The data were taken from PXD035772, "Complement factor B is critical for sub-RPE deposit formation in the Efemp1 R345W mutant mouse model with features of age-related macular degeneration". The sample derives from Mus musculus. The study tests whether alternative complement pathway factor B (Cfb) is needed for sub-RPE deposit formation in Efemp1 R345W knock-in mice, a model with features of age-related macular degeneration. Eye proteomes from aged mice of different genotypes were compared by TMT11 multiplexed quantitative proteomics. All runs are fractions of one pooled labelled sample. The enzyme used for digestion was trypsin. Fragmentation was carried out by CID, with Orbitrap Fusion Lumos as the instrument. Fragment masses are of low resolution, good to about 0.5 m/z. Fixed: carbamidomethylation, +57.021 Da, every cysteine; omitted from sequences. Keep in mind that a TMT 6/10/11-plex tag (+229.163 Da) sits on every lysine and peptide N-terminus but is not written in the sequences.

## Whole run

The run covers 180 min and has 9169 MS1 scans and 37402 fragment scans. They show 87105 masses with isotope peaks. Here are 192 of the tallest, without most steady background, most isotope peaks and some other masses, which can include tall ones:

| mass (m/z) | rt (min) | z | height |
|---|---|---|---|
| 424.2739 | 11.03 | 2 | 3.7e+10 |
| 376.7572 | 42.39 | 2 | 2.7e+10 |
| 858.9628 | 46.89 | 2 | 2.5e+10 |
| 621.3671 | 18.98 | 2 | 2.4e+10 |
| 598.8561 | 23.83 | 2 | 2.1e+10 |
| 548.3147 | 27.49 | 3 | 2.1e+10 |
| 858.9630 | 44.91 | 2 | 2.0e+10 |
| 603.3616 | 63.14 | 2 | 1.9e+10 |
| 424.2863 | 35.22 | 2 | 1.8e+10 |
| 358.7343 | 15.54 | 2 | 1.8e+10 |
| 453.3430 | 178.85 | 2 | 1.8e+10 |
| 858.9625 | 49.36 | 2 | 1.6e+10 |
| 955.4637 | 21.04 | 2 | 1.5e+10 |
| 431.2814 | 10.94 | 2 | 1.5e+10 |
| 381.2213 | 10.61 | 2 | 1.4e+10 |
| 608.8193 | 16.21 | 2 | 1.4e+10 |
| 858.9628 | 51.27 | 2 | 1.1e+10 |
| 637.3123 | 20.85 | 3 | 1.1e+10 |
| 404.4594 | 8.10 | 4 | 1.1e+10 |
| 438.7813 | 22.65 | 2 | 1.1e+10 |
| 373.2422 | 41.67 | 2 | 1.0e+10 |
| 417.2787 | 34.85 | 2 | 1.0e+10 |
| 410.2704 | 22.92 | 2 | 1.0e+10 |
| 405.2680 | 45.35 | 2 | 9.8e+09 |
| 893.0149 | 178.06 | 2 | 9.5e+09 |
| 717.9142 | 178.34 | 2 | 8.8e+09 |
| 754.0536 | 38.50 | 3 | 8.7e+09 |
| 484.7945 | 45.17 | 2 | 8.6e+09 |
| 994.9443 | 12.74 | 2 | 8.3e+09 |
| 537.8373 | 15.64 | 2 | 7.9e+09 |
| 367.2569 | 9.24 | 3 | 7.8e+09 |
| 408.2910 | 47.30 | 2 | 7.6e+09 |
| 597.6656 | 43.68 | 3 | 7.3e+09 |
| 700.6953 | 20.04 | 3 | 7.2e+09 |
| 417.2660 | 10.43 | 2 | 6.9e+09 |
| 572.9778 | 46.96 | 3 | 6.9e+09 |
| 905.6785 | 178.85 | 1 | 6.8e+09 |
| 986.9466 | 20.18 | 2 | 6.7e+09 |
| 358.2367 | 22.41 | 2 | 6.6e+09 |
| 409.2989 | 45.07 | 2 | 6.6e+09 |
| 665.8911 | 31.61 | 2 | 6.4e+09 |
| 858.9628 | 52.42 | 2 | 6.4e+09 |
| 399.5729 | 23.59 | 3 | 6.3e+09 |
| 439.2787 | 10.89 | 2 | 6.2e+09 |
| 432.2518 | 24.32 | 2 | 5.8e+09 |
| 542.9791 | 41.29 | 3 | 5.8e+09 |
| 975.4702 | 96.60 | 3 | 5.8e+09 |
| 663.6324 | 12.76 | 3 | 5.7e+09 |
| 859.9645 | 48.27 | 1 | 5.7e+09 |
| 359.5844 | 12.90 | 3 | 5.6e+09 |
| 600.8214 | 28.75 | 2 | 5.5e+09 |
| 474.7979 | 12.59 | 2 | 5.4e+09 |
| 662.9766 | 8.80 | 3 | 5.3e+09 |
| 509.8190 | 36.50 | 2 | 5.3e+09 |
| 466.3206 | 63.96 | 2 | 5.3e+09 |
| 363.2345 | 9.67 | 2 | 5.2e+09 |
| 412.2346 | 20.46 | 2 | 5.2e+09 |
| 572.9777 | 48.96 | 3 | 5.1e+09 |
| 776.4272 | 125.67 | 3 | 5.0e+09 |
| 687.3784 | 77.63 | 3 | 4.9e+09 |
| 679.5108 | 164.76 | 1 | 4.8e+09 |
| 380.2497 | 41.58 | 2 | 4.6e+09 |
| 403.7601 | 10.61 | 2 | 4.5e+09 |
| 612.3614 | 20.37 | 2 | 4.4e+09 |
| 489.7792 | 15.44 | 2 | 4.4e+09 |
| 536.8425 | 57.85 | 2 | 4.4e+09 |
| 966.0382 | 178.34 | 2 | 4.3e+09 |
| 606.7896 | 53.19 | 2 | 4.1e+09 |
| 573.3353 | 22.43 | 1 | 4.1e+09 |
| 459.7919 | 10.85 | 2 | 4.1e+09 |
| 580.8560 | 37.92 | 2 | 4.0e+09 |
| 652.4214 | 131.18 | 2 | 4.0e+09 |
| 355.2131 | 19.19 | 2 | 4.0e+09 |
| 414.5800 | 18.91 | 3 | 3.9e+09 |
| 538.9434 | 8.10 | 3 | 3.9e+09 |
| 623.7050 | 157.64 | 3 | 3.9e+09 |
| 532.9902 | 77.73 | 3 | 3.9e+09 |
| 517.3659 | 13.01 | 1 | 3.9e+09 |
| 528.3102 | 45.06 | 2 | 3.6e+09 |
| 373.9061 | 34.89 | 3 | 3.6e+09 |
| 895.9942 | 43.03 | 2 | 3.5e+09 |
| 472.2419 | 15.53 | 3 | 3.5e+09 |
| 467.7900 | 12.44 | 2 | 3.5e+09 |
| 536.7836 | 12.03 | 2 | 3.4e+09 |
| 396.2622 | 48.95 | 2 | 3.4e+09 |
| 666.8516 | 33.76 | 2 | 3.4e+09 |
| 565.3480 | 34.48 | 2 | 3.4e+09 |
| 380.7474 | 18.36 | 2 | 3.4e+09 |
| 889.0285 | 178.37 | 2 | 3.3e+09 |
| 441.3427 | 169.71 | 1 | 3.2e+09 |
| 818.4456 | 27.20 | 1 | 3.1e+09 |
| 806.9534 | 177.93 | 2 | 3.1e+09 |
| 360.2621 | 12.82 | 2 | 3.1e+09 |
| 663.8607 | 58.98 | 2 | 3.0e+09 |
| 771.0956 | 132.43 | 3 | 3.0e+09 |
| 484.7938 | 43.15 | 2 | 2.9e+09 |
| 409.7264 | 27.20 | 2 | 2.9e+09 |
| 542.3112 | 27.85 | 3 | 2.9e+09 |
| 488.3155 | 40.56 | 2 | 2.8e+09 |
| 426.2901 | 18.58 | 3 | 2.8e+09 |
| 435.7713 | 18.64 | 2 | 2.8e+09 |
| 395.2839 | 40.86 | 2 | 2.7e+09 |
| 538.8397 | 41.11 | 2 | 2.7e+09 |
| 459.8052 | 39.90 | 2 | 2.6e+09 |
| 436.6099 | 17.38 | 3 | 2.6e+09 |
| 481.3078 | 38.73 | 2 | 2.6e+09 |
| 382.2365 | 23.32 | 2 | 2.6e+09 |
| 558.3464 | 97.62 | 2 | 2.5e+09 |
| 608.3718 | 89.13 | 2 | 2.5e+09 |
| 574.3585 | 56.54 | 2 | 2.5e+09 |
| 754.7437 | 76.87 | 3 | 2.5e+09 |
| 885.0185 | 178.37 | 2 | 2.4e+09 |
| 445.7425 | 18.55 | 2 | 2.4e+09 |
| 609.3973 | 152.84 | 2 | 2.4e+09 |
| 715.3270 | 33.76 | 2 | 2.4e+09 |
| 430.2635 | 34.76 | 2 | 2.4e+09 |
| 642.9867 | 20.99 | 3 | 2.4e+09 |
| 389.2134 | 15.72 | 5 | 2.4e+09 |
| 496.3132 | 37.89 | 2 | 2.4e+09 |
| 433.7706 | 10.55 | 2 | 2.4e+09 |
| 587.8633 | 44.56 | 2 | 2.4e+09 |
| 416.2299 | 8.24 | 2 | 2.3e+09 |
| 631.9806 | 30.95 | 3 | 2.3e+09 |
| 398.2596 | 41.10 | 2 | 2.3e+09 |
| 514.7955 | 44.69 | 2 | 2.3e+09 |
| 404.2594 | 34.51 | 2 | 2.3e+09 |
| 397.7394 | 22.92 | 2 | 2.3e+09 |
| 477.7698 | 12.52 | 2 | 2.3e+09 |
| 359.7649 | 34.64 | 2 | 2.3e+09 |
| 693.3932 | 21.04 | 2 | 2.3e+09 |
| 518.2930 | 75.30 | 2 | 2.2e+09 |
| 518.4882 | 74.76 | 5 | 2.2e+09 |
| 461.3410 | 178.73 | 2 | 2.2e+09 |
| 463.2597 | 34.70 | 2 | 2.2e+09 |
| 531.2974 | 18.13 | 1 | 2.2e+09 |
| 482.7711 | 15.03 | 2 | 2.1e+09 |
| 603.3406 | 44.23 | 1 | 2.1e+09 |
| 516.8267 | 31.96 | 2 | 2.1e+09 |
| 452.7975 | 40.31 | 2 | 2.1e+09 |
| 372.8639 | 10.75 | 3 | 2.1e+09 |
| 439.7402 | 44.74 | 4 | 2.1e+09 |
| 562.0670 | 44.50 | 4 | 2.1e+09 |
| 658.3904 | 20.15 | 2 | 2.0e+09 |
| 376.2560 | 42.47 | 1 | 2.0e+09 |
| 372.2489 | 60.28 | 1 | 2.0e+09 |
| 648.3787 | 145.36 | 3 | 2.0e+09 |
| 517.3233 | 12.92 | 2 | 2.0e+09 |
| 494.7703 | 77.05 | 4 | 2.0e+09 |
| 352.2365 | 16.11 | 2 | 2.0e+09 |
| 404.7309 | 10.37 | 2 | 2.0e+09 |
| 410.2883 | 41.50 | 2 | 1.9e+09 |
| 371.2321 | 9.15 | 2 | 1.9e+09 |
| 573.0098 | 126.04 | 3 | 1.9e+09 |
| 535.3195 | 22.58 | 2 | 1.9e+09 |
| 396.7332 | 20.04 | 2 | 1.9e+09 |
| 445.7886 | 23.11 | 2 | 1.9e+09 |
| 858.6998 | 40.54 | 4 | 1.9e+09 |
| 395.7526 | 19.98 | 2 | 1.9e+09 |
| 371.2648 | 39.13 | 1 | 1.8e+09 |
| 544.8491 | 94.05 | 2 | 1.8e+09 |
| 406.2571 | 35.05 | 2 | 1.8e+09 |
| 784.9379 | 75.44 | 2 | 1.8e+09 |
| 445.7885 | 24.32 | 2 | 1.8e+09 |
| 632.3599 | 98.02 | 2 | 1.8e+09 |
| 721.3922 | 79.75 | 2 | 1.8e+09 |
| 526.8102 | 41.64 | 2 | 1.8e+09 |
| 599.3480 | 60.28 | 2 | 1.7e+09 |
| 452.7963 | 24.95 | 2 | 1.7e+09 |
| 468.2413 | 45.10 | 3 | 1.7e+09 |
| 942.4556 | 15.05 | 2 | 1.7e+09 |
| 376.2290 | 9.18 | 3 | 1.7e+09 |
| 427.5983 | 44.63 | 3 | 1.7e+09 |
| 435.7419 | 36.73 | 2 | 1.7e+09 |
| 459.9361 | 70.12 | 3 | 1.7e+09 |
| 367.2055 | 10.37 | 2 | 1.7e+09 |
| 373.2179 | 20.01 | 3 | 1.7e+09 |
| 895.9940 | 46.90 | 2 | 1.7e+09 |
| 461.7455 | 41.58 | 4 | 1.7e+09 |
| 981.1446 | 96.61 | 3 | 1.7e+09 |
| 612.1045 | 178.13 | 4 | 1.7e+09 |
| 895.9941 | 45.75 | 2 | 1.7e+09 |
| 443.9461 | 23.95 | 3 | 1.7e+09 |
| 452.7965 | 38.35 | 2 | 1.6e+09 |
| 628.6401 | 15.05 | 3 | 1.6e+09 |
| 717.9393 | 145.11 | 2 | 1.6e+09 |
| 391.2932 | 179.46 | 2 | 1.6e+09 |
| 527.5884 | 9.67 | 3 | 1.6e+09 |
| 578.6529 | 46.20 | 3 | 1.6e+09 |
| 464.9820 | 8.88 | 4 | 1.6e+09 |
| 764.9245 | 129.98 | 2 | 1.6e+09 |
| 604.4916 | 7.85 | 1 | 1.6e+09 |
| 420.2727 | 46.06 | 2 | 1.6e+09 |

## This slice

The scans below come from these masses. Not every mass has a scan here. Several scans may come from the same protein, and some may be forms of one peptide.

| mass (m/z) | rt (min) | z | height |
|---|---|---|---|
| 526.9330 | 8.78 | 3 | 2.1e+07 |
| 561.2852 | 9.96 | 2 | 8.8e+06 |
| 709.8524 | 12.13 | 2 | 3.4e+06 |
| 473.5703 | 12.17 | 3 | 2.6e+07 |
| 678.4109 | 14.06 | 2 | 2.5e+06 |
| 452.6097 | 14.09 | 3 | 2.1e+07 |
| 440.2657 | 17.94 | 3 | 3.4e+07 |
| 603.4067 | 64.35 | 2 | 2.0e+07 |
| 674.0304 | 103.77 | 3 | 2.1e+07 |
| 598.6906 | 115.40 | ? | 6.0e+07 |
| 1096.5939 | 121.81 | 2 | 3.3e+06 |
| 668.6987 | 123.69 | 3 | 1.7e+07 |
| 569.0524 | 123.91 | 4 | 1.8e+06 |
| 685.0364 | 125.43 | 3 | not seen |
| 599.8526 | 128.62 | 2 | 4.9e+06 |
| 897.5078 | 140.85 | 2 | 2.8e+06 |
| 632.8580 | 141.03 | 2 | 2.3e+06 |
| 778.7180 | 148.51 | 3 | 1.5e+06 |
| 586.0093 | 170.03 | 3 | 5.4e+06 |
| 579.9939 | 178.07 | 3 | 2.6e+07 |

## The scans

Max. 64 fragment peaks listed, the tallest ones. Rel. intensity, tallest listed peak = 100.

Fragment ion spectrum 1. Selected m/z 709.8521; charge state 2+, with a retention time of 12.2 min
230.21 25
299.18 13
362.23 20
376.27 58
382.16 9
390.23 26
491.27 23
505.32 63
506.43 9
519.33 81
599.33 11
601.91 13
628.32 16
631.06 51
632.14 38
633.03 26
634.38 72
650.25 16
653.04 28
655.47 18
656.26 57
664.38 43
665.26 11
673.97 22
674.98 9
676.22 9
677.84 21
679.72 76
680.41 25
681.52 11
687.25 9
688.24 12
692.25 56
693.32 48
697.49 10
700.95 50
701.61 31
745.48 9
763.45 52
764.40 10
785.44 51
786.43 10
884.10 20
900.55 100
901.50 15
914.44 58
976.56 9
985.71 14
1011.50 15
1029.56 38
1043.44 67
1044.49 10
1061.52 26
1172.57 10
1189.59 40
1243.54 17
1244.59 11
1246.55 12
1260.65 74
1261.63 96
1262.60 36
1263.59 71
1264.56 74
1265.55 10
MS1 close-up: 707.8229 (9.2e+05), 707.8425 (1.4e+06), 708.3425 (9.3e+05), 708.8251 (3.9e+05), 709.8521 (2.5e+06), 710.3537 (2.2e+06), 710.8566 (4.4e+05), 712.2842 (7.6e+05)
Fragment matches: y1 +K 376.27, y2 +E 505.32, y3 +E 634.38, y4 +E 763.45, y4++ 382.16, y5 +H 900.55, y6 +E 1029.56, b1 +C 390.23, b2 +E 519.33, b3 +H 656.26, b4 +E 785.44, b5 +E 914.44, b6 +E 1043.44, y4-H2O 745.48, y6-H2O 1011.50, a1 362.23, a2 491.27, a3 628.32, parent-H2O++ 700.95, y2 iso1 506.43, y4 iso1 764.40, b4 iso1 786.43, y5 iso1 901.50, b6 iso1 1044.49
Possible sequences:
1. CEHEEEK | 99%
From: Rab3 GTPase-activating protein catalytic subunit (Rab3gap1, Q80UJ7)

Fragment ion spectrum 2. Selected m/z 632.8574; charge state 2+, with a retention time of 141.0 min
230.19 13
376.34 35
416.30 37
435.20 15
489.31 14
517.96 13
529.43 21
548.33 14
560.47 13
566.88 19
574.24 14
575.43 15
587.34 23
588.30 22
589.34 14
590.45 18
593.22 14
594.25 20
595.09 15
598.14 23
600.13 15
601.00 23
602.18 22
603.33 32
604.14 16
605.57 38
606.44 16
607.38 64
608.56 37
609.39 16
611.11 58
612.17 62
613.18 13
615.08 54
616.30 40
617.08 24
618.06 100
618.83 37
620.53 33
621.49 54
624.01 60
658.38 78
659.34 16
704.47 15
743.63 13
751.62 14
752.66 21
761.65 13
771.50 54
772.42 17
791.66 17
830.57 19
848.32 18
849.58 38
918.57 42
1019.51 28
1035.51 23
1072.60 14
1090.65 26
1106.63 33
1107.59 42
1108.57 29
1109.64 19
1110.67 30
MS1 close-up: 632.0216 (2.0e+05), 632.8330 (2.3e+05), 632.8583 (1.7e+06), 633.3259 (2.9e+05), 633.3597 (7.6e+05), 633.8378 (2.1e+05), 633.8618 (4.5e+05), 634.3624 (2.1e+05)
Fragment matches: y5 607.38, y7 +LE 849.58, b2 +GE 416.30, b3 +L 529.43, b4 +E 658.38, b5 +I 771.50, b6 +F 918.57, b7 +T 1019.51, b8 +A 1090.65, b8-H2O 1072.60, parent-H2O++ 624.01, b4 iso1 659.34, b5 iso1 772.42
Possible sequences:
1. GELEIFTAR | 99%
From: Glycoprotein hormone alpha-2 (Gpha2, Q925Q5)

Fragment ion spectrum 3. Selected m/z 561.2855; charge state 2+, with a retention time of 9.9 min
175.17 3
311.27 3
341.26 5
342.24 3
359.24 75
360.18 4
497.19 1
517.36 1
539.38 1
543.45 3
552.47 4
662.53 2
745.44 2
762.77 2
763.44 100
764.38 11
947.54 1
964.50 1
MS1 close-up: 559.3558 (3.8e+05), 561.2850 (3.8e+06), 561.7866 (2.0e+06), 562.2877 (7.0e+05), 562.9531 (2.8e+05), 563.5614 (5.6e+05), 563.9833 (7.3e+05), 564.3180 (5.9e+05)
Fragment matches: y1 +R 175.17, y7 763.44, b7 947.54, y3-H2O 341.26, y3 or b1 359.24, parent-H2O++ 552.47, y7 iso1 764.38
Possible sequences:
1. ETTSDPSR | 98%
From: Tensin-1 (Tns1, E9Q0S6)

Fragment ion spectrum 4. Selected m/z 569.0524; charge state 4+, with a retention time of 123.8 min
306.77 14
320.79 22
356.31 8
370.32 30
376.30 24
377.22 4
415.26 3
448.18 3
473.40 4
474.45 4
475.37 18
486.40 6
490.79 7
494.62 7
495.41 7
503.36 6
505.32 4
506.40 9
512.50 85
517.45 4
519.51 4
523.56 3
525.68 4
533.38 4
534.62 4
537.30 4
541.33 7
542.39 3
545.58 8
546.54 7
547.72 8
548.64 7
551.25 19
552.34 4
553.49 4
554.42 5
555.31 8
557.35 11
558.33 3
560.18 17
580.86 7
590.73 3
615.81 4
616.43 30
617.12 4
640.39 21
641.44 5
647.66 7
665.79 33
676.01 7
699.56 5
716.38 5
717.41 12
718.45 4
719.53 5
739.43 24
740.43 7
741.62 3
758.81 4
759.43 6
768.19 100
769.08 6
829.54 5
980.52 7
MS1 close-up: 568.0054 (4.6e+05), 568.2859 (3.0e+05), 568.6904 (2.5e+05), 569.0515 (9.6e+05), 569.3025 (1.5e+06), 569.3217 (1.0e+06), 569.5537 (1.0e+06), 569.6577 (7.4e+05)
Fragment matches: y12++ 676.01, y13++ +S 719.53, y14++ +P 768.19, y14+++ 512.50, b2 +LC 503.36, b3 +H 640.39, b3++ 320.79, b4 +V 739.43, b4++ 370.32, a2 475.37, b3 iso1 641.44, b4 iso1 740.43
Possible sequences:
1. LCHVPSGEALPLDHTLER | 98%
From: AN1-type zinc finger protein 1 (Zfand1, Q8BFR6)

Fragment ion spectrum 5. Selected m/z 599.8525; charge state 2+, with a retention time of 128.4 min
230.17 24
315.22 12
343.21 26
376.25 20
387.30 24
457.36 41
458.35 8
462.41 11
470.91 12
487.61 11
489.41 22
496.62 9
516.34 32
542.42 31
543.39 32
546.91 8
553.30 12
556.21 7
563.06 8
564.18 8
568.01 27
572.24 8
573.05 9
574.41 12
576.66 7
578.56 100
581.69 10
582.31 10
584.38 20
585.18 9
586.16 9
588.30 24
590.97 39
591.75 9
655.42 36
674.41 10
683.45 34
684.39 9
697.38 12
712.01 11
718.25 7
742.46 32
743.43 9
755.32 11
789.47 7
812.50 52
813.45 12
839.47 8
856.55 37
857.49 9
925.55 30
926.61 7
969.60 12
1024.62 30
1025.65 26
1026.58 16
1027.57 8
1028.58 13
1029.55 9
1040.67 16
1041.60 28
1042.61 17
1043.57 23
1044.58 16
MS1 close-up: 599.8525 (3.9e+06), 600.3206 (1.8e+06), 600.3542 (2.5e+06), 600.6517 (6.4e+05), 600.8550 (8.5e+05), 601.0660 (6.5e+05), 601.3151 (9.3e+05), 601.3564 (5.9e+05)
Fragment matches: y3 +LVR 387.30, y4 +E 516.34, y6 +PE 742.46, y7 +N 856.55, b1 +L 343.21, b2 +N 457.36, b4 +PE 683.45, b5 +E 812.50, b6 +L 925.55, b7 +V 1024.62, y7-NH3 839.47, a1 315.22, parent-H2O++ 590.97, b2 iso1 458.35, b4 iso1 684.39, y6 iso1 743.43, b5 iso1 813.45, y7 iso1 857.49, b6 iso1 926.61
Possible sequences:
1. LNPEELVR | 98%
From: Kinesin light chain 3 (Klc3, Q91W40)

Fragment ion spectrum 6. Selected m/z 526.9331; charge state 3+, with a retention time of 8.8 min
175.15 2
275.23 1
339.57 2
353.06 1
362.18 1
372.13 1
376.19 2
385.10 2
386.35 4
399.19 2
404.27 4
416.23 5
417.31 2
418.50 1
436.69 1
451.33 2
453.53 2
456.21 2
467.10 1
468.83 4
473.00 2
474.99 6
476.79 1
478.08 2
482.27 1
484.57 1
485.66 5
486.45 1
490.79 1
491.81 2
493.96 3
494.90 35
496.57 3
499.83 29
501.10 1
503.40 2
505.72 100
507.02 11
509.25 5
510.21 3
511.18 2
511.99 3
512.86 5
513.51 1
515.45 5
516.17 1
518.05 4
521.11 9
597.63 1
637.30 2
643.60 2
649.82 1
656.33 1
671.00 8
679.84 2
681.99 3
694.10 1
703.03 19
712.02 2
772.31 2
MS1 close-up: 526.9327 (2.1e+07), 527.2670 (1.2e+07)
Fragment matches: y1 +R 175.15, y6++ 404.27, y7++ +E 468.83, b1 +R 386.35, b4 +QEE 772.31, b9++ 703.03, b6-H2O++ 507.02, parent-H2O+++ 521.11
Possible sequences:
1. RQEEEEAM[Oxidation]RR | 98%
From: YTH domain-containing family protein 3 (Ythdf3, Q8BYK6)

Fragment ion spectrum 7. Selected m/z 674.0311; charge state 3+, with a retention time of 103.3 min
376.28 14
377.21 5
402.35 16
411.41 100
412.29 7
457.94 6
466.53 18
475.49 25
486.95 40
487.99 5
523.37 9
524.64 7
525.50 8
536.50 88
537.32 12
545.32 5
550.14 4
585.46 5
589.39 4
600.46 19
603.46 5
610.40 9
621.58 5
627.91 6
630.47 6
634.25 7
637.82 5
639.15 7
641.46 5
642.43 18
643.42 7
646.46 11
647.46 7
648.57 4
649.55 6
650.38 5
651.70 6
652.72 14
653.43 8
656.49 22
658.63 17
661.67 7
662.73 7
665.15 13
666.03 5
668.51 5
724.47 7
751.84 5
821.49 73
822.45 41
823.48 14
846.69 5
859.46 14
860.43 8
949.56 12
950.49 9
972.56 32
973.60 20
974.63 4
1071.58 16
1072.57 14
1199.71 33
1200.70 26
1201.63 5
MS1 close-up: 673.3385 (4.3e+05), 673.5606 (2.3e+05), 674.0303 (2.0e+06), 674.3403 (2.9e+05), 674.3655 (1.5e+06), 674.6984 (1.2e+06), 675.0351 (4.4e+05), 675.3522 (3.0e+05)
Fragment matches: y1 +K 376.28, y2 +M[Oxidation] 523.37, y3 +S 610.40, y5 +GG 724.47, y6 +P 821.49, y6++ 411.41, y7 +Q 949.56, y7++ 475.49, b7 859.46, b8 +L 972.56, b8++ 486.95, b9 +V 1071.58, b9++ 536.50, b10 +Q 1199.71, b10++ 600.46, y1 iso1 377.21, y6 iso1 822.45, b7 iso1 860.43, y7 iso1 950.49, b8 iso1 973.60, b10 iso1 1200.70
Possible sequences:
1. LEESGGGLVQPGGSM[Oxidation]K | 50%
2. IEESGGGLVQPGGSM[Oxidation]K | 50%
From: Igh protein (Igh, Q6PIP8)

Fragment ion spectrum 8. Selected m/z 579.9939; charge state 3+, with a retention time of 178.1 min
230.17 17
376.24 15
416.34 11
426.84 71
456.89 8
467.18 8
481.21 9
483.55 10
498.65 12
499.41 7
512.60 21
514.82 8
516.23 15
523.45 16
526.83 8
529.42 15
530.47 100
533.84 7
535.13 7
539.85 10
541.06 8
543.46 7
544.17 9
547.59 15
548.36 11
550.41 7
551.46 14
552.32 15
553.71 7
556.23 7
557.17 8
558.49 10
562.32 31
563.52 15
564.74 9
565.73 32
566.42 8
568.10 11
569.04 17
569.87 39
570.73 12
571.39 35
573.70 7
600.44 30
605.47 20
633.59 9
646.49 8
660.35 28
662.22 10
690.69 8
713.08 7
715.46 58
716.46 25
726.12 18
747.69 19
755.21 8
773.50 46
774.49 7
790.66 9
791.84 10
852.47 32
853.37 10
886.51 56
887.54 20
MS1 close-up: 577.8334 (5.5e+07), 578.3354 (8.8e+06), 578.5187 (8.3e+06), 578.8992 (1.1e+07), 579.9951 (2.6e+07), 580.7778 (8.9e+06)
Fragment matches: y3 +QIR 416.34, y4 +L 529.42, y5 +A 600.44, y6 +D 715.46, y7 +H 852.47, y7++ 426.84, y8++ +L 483.55, y9++ +L 539.85, y12++ +ATE 690.69, b4 660.35, b5 +L 773.50, b6 +L 886.51, b7++ +H 512.60, b8++ +D 569.87, b9++ +A 605.47, b10++ +L 662.22, b11++ +Q 726.12, y6 iso1 716.46, b5 iso1 774.49, y7 iso1 853.37, b6 iso1 887.54
Possible sequences:
1. EATELLHDALQIR | 99%
From: Kinesin light chain 3 (Klc3, Q91W40)

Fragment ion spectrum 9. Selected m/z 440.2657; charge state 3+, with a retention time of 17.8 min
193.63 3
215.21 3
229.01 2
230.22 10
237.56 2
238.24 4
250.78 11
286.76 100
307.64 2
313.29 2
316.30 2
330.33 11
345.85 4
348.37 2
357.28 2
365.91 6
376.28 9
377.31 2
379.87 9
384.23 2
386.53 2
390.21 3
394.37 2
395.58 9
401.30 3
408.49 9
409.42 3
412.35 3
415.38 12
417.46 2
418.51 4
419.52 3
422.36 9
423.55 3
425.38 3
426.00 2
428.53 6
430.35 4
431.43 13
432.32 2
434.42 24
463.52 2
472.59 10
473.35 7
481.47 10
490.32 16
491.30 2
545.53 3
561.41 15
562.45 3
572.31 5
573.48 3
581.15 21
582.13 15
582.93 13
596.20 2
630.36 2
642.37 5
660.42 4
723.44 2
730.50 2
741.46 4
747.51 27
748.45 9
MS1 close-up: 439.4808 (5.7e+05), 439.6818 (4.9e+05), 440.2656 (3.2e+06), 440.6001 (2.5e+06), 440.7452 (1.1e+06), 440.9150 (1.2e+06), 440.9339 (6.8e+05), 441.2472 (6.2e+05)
Fragment matches: y1 +K 376.28, y2 +N 490.32, y3 +A 561.41, y4 +V 660.42, y5 +S 747.51, b3 +RAD 572.31, b3++ 286.76, b4++ +S 330.33, b5++ +V 379.87, b6++ +A 415.38, b7++ +N 472.59, parent-H2O+++ 434.42, y1 iso1 377.31, y2 iso1 491.30, y3 iso1 562.45, y5 iso1 748.45
Possible sequences:
1. RADSVANK | 99%
From: OTU domain-containing protein 7B (Otud7b, B2RUR8) (or a close relative)

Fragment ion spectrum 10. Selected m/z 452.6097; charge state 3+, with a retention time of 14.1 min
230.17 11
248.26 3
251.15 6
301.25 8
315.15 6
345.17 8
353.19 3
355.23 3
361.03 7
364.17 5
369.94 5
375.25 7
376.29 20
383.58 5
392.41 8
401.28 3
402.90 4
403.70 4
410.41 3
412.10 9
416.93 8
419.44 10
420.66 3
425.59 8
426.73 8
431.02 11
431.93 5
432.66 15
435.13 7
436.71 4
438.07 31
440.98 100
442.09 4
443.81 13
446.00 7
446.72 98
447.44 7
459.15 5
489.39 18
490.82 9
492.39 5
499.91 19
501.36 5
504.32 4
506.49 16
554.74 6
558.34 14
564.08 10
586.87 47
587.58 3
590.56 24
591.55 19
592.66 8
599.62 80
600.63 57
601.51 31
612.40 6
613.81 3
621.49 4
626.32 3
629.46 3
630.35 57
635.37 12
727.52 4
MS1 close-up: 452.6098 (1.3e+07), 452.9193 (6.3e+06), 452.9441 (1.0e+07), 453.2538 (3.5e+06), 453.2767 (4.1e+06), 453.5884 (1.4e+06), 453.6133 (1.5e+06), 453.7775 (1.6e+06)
Fragment matches: y1 +K 376.29, y2 +L 489.39, y3 +T 590.56, y4 +H 727.52, y6++ +RQ 506.49, b1 +D 345.17, b2 +R 501.36, b3 +Q 629.46, b6++ +HTL 490.82, y5-H2O++ 419.44, parent-H2O+++ 446.72
Possible sequences:
1. DRQHTLK | 99%
From: Amyloid-beta precursor protein (App, P12023)

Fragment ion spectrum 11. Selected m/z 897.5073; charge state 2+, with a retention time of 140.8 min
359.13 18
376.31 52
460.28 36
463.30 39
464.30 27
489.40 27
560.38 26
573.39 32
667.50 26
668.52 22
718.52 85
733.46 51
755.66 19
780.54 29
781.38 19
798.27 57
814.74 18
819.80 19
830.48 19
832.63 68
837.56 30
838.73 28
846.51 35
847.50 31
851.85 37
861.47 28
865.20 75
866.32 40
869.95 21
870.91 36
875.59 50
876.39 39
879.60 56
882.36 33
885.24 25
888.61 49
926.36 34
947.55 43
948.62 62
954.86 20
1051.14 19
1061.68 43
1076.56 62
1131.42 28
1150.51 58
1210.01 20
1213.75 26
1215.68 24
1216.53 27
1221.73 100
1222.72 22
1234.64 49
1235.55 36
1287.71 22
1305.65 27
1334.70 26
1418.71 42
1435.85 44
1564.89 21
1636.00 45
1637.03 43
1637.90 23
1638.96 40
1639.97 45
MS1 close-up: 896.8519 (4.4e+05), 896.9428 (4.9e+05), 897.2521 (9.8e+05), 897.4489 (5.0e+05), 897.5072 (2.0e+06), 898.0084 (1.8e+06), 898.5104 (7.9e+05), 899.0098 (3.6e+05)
Fragment matches: y1 +K 376.31, y2 +L 489.40, y3 +A 560.38, y5 +GT 718.52, y6 +E 847.50, y7 +T 948.62, y8 +L 1061.68, y9 +C 1221.73, y10 +I 1334.70, y11 +T 1435.85, b1 +E 359.13, b2 +T 460.28, b3 +I 573.39, b4 +C 733.46, b5 +L 846.51, b6 +T 947.55, b7 +E 1076.56, b9 +GT 1234.64, b10 +A 1305.65, b11 +L 1418.71, y6-NH3 830.48, b10-H2O 1287.71, parent-H2O++ 888.61, y9 iso1 1222.72, b9 iso1 1235.55
Possible sequences:
1. ETICLTEGTALK | 99%
From: Polyunsaturated fatty acid (12S)/(13S)-lipoxygenase, epidermal-type (Alox12e, P55249)

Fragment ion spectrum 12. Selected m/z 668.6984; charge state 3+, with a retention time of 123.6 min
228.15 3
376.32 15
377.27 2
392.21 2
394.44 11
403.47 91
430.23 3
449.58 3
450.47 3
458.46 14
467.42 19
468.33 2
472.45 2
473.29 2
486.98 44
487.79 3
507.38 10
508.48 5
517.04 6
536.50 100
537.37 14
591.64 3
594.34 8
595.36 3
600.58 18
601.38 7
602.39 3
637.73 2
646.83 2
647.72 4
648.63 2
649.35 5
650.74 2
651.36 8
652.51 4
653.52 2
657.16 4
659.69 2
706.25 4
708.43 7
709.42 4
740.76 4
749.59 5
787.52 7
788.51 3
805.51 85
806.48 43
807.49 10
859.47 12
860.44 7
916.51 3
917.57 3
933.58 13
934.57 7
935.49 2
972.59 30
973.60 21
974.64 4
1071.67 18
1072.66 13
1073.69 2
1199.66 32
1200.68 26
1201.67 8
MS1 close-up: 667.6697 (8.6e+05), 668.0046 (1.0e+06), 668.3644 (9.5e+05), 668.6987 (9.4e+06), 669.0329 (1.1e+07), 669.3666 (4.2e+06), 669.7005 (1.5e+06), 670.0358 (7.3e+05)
Fragment matches: y1 +K 376.32, y2 +M 507.38, y3 +S 594.34, y4 +G 651.36, y5 +G 708.43, y6 +P 805.51, y6++ 403.47, y7 +Q 933.58, y7++ 467.42, y8++ +V 517.04, b2 +LE 472.45, b7 859.47, b8 +L 972.59, b8++ 486.98, b9 +V 1071.67, b9++ 536.50, b10 +Q 1199.66, b10++ 600.58, b14++ 749.59, y6-H2O 787.52, y7-NH3 916.51, y1 iso1 377.27, y3 iso1 595.36, y4 iso1 652.51, y5 iso1 709.42, y6 iso1 806.48, b7 iso1 860.44, y7 iso1 934.57, b8 iso1 973.60, b9 iso1 1072.66, b10 iso1 1200.68
Possible sequences:
1. LEESGGGLVQPGGSMK | 50%
2. IEESGGGLVQPGGSMK | 50%
From: Igh protein (Igh, Q6PIP8)

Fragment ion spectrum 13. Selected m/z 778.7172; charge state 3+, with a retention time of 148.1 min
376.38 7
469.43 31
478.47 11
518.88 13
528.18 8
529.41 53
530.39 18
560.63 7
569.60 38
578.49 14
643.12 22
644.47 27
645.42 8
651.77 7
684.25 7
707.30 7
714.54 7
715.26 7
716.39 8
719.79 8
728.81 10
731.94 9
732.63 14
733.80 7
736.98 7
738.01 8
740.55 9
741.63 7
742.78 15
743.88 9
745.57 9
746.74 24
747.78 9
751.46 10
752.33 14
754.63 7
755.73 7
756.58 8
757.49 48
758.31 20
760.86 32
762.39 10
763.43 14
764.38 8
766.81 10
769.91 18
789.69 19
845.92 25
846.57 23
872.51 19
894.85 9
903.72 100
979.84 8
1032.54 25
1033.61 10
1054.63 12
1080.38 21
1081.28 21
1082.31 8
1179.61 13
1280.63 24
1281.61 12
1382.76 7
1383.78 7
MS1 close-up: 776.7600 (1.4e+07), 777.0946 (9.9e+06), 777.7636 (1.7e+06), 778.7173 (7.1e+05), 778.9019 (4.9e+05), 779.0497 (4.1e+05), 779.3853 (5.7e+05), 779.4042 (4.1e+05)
Fragment matches: y4 529.41, y5 +D 644.47, y6 +L 757.49, y7 +D 872.51, y8 +C 1032.54, y9 +F 1179.61, y10 +T 1280.63, b4 740.55, b6++ +NT 478.47, b7 +V 1054.63, b7++ 528.18, b8++ +T 578.49, b11++ +FCD 789.69, b13++ +LD 903.72, b8-H2O++ 569.60, b9-H2O++ 643.12, b10++ or y12-H2O++ 731.94, y5 iso1 645.42, y6 iso1 758.31, y8 iso1 1033.61, y10 iso1 1281.61
Possible sequences:
1. HYPLNTVTFCDLDPQER | 99%
From: Tensin-1 (Tns1, E9Q0S6)

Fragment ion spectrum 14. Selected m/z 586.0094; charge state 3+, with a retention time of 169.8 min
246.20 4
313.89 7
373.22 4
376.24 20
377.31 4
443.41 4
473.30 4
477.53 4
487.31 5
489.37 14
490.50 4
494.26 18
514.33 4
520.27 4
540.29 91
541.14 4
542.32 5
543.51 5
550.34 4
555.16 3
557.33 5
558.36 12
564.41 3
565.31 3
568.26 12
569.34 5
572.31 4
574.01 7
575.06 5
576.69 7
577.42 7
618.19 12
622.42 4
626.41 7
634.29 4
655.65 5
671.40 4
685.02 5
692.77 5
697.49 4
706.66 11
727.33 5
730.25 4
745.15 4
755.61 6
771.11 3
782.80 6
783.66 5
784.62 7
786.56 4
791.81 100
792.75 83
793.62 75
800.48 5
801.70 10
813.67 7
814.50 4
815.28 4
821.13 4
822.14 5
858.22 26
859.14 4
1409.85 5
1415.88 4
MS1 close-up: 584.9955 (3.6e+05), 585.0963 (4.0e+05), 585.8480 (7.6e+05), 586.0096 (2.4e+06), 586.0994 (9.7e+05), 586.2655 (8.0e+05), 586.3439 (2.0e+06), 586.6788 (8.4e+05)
Fragment matches: y1 +K 376.24, y2 +I 489.37, y3 +H 626.41, y4 +A 697.49, y10++ 706.66, b9++ 634.29, y1 iso1 377.31, y2 iso1 490.50
Possible sequences:
1. DTRESQLAHIK | 98%
From: E3 ubiquitin-protein ligase HUWE1 (Huwe1, Q7TMY8)

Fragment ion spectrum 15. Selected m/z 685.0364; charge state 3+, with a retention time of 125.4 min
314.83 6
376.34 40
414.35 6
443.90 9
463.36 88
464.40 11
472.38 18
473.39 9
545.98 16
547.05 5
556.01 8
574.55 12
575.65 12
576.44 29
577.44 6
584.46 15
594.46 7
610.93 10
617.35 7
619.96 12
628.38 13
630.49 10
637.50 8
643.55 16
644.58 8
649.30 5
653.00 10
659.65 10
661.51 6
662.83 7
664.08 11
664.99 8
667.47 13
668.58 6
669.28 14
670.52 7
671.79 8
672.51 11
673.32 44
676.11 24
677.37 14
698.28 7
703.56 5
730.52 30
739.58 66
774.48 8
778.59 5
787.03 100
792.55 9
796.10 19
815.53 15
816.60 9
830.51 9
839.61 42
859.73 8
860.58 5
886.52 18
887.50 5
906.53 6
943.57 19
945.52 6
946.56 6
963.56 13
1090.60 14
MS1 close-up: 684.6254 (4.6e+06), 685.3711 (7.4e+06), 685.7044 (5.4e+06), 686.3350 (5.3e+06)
Fragment matches: y1 +K 376.34, y2 +S 463.36, y3 +L 576.44, y4 +T 677.37, y5 +D 792.55, y6 +N 906.53, y7 +G 963.56, y8++ +F 556.01, y9++ +G 584.46, y10++ +A 619.96, b2 +AI 414.35, b4 +TD 630.49, b6 +GQ 815.53, b7 +A 886.52, b8 +G 943.57, b8++ 472.38, b9 +F 1090.60, b9++ 545.98, b10++ +G 574.55, b13++ +NDT 739.58, b14++ +L 796.10, b15++ +S 839.61, y5-H2O 774.48, y7-H2O 945.52, y12-H2O++ 703.56, b13-H2O++ 730.52, b14-H2O++ 787.03, b15-H2O++ 830.51, y2 iso1 464.40, y3 iso1 577.44, b6 iso1 816.60, b7 iso1 887.50
Possible sequences:
1. AITDGQAGFGNDTLSK | 99%
From: YTH domain-containing family protein 3 (Ythdf3, Q8BYK6)

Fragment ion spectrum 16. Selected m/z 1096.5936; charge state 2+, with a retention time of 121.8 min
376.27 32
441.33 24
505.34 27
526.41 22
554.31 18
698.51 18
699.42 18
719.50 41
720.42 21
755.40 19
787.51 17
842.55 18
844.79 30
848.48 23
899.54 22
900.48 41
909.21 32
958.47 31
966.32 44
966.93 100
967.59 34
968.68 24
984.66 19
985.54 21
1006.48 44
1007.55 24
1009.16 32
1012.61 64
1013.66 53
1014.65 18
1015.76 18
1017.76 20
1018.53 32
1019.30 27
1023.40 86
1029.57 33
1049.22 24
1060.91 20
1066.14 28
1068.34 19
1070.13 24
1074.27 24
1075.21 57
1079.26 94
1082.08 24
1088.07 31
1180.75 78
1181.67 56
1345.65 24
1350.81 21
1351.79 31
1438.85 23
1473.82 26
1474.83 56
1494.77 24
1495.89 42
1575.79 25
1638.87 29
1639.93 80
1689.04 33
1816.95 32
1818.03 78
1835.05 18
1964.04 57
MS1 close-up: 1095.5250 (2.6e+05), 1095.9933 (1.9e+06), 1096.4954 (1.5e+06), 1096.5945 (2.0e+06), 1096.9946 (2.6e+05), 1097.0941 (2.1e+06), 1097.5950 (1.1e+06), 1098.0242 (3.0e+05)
Fragment matches: y1 +K 376.27, y2 +E 505.34, y4 +TL 719.50, y5 +E 848.48, y7 +GT 1006.48, y9 +SS 1180.75, y11 +GI 1350.81, y13 +GS 1494.77, y15 +GS 1638.87, b3 +PGG 441.33, b4 +L 554.31, b6 +GS 698.51, b7 +G 755.40, b8 +S 842.55, b9 +G 899.54, b10 +I 1012.61, b15 1473.82, b18 +TLE 1816.95, a4 526.41, parent-H2O++ 1088.07, y4 iso1 720.42, y7 iso1 1007.55, y9 iso1 1181.67
Possible sequences:
1. PGGLGSGSGISSGTETLEK | 99%
From: OTU domain-containing protein 7B (Otud7b, B2RUR8)

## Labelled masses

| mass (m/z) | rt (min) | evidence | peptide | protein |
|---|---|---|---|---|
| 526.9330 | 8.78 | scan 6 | RQEEEEAM[Oxidation]RR | Ythdf3 |
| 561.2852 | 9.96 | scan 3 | ETTSDPSR | Tns1 |
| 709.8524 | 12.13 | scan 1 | CEHEEEK | Rab3gap1 |
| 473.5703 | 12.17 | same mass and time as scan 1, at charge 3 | CEHEEEK | Rab3gap1 |
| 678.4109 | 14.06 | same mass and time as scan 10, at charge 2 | DRQHTLK | App |
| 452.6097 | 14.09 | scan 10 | DRQHTLK | App |
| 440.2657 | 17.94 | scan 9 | RADSVANK | Otud7b (or a close relative) |
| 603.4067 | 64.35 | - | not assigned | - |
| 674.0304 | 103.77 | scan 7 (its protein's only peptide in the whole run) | LEESGGGLVQPGGSM[Oxidation]K (I or L uncertain) | Igh (rests on one peptide) |
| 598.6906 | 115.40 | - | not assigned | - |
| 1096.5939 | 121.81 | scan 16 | PGGLGSGSGISSGTETLEK | Otud7b |
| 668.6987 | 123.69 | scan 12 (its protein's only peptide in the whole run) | LEESGGGLVQPGGSMK (I or L uncertain) | Igh (rests on one peptide) |
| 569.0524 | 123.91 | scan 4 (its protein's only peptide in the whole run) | LCHVPSGEALPLDHTLER | Zfand1 (rests on one peptide) |
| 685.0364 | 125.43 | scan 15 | AITDGQAGFGNDTLSK | Ythdf3 |
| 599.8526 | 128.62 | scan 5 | LNPEELVR | Klc3 |
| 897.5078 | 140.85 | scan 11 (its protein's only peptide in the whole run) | ETICLTEGTALK | Alox12e (rests on one peptide) |
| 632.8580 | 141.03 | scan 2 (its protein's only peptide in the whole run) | GELEIFTAR | Gpha2 (rests on one peptide) |
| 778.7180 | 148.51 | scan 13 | HYPLNTVTFCDLDPQER | Tns1 |
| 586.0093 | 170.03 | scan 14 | DTRESQLAHIK | Huwe1 |
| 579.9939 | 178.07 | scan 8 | EATELLHDALQIR | Klc3 |

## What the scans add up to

- Scans 3 and 13: 2 peptides of Tensin-1 (Tns1, E9Q0S6). These scans cover residues 1007-1014 and 1813-1829 of its 1888 residues.
- Scans 5 and 8: 2 peptides of Kinesin light chain 3 (Klc3, Q91W40). These scans cover residues 18-25 and 267-279 of its 508 residues.
- Scans 6 and 15: 2 peptides of YTH domain-containing family protein 3 (Ythdf3, Q8BYK6). These scans cover residues 165-180 and 569-578 of its 585 residues.
- Scans 9 and 16: 2 peptides of OTU domain-containing protein 7B (Otud7b, B2RUR8). These scans cover residues 498-505 and 532-550 of its 840 residues. 1 of the peptides could also come from a close relative.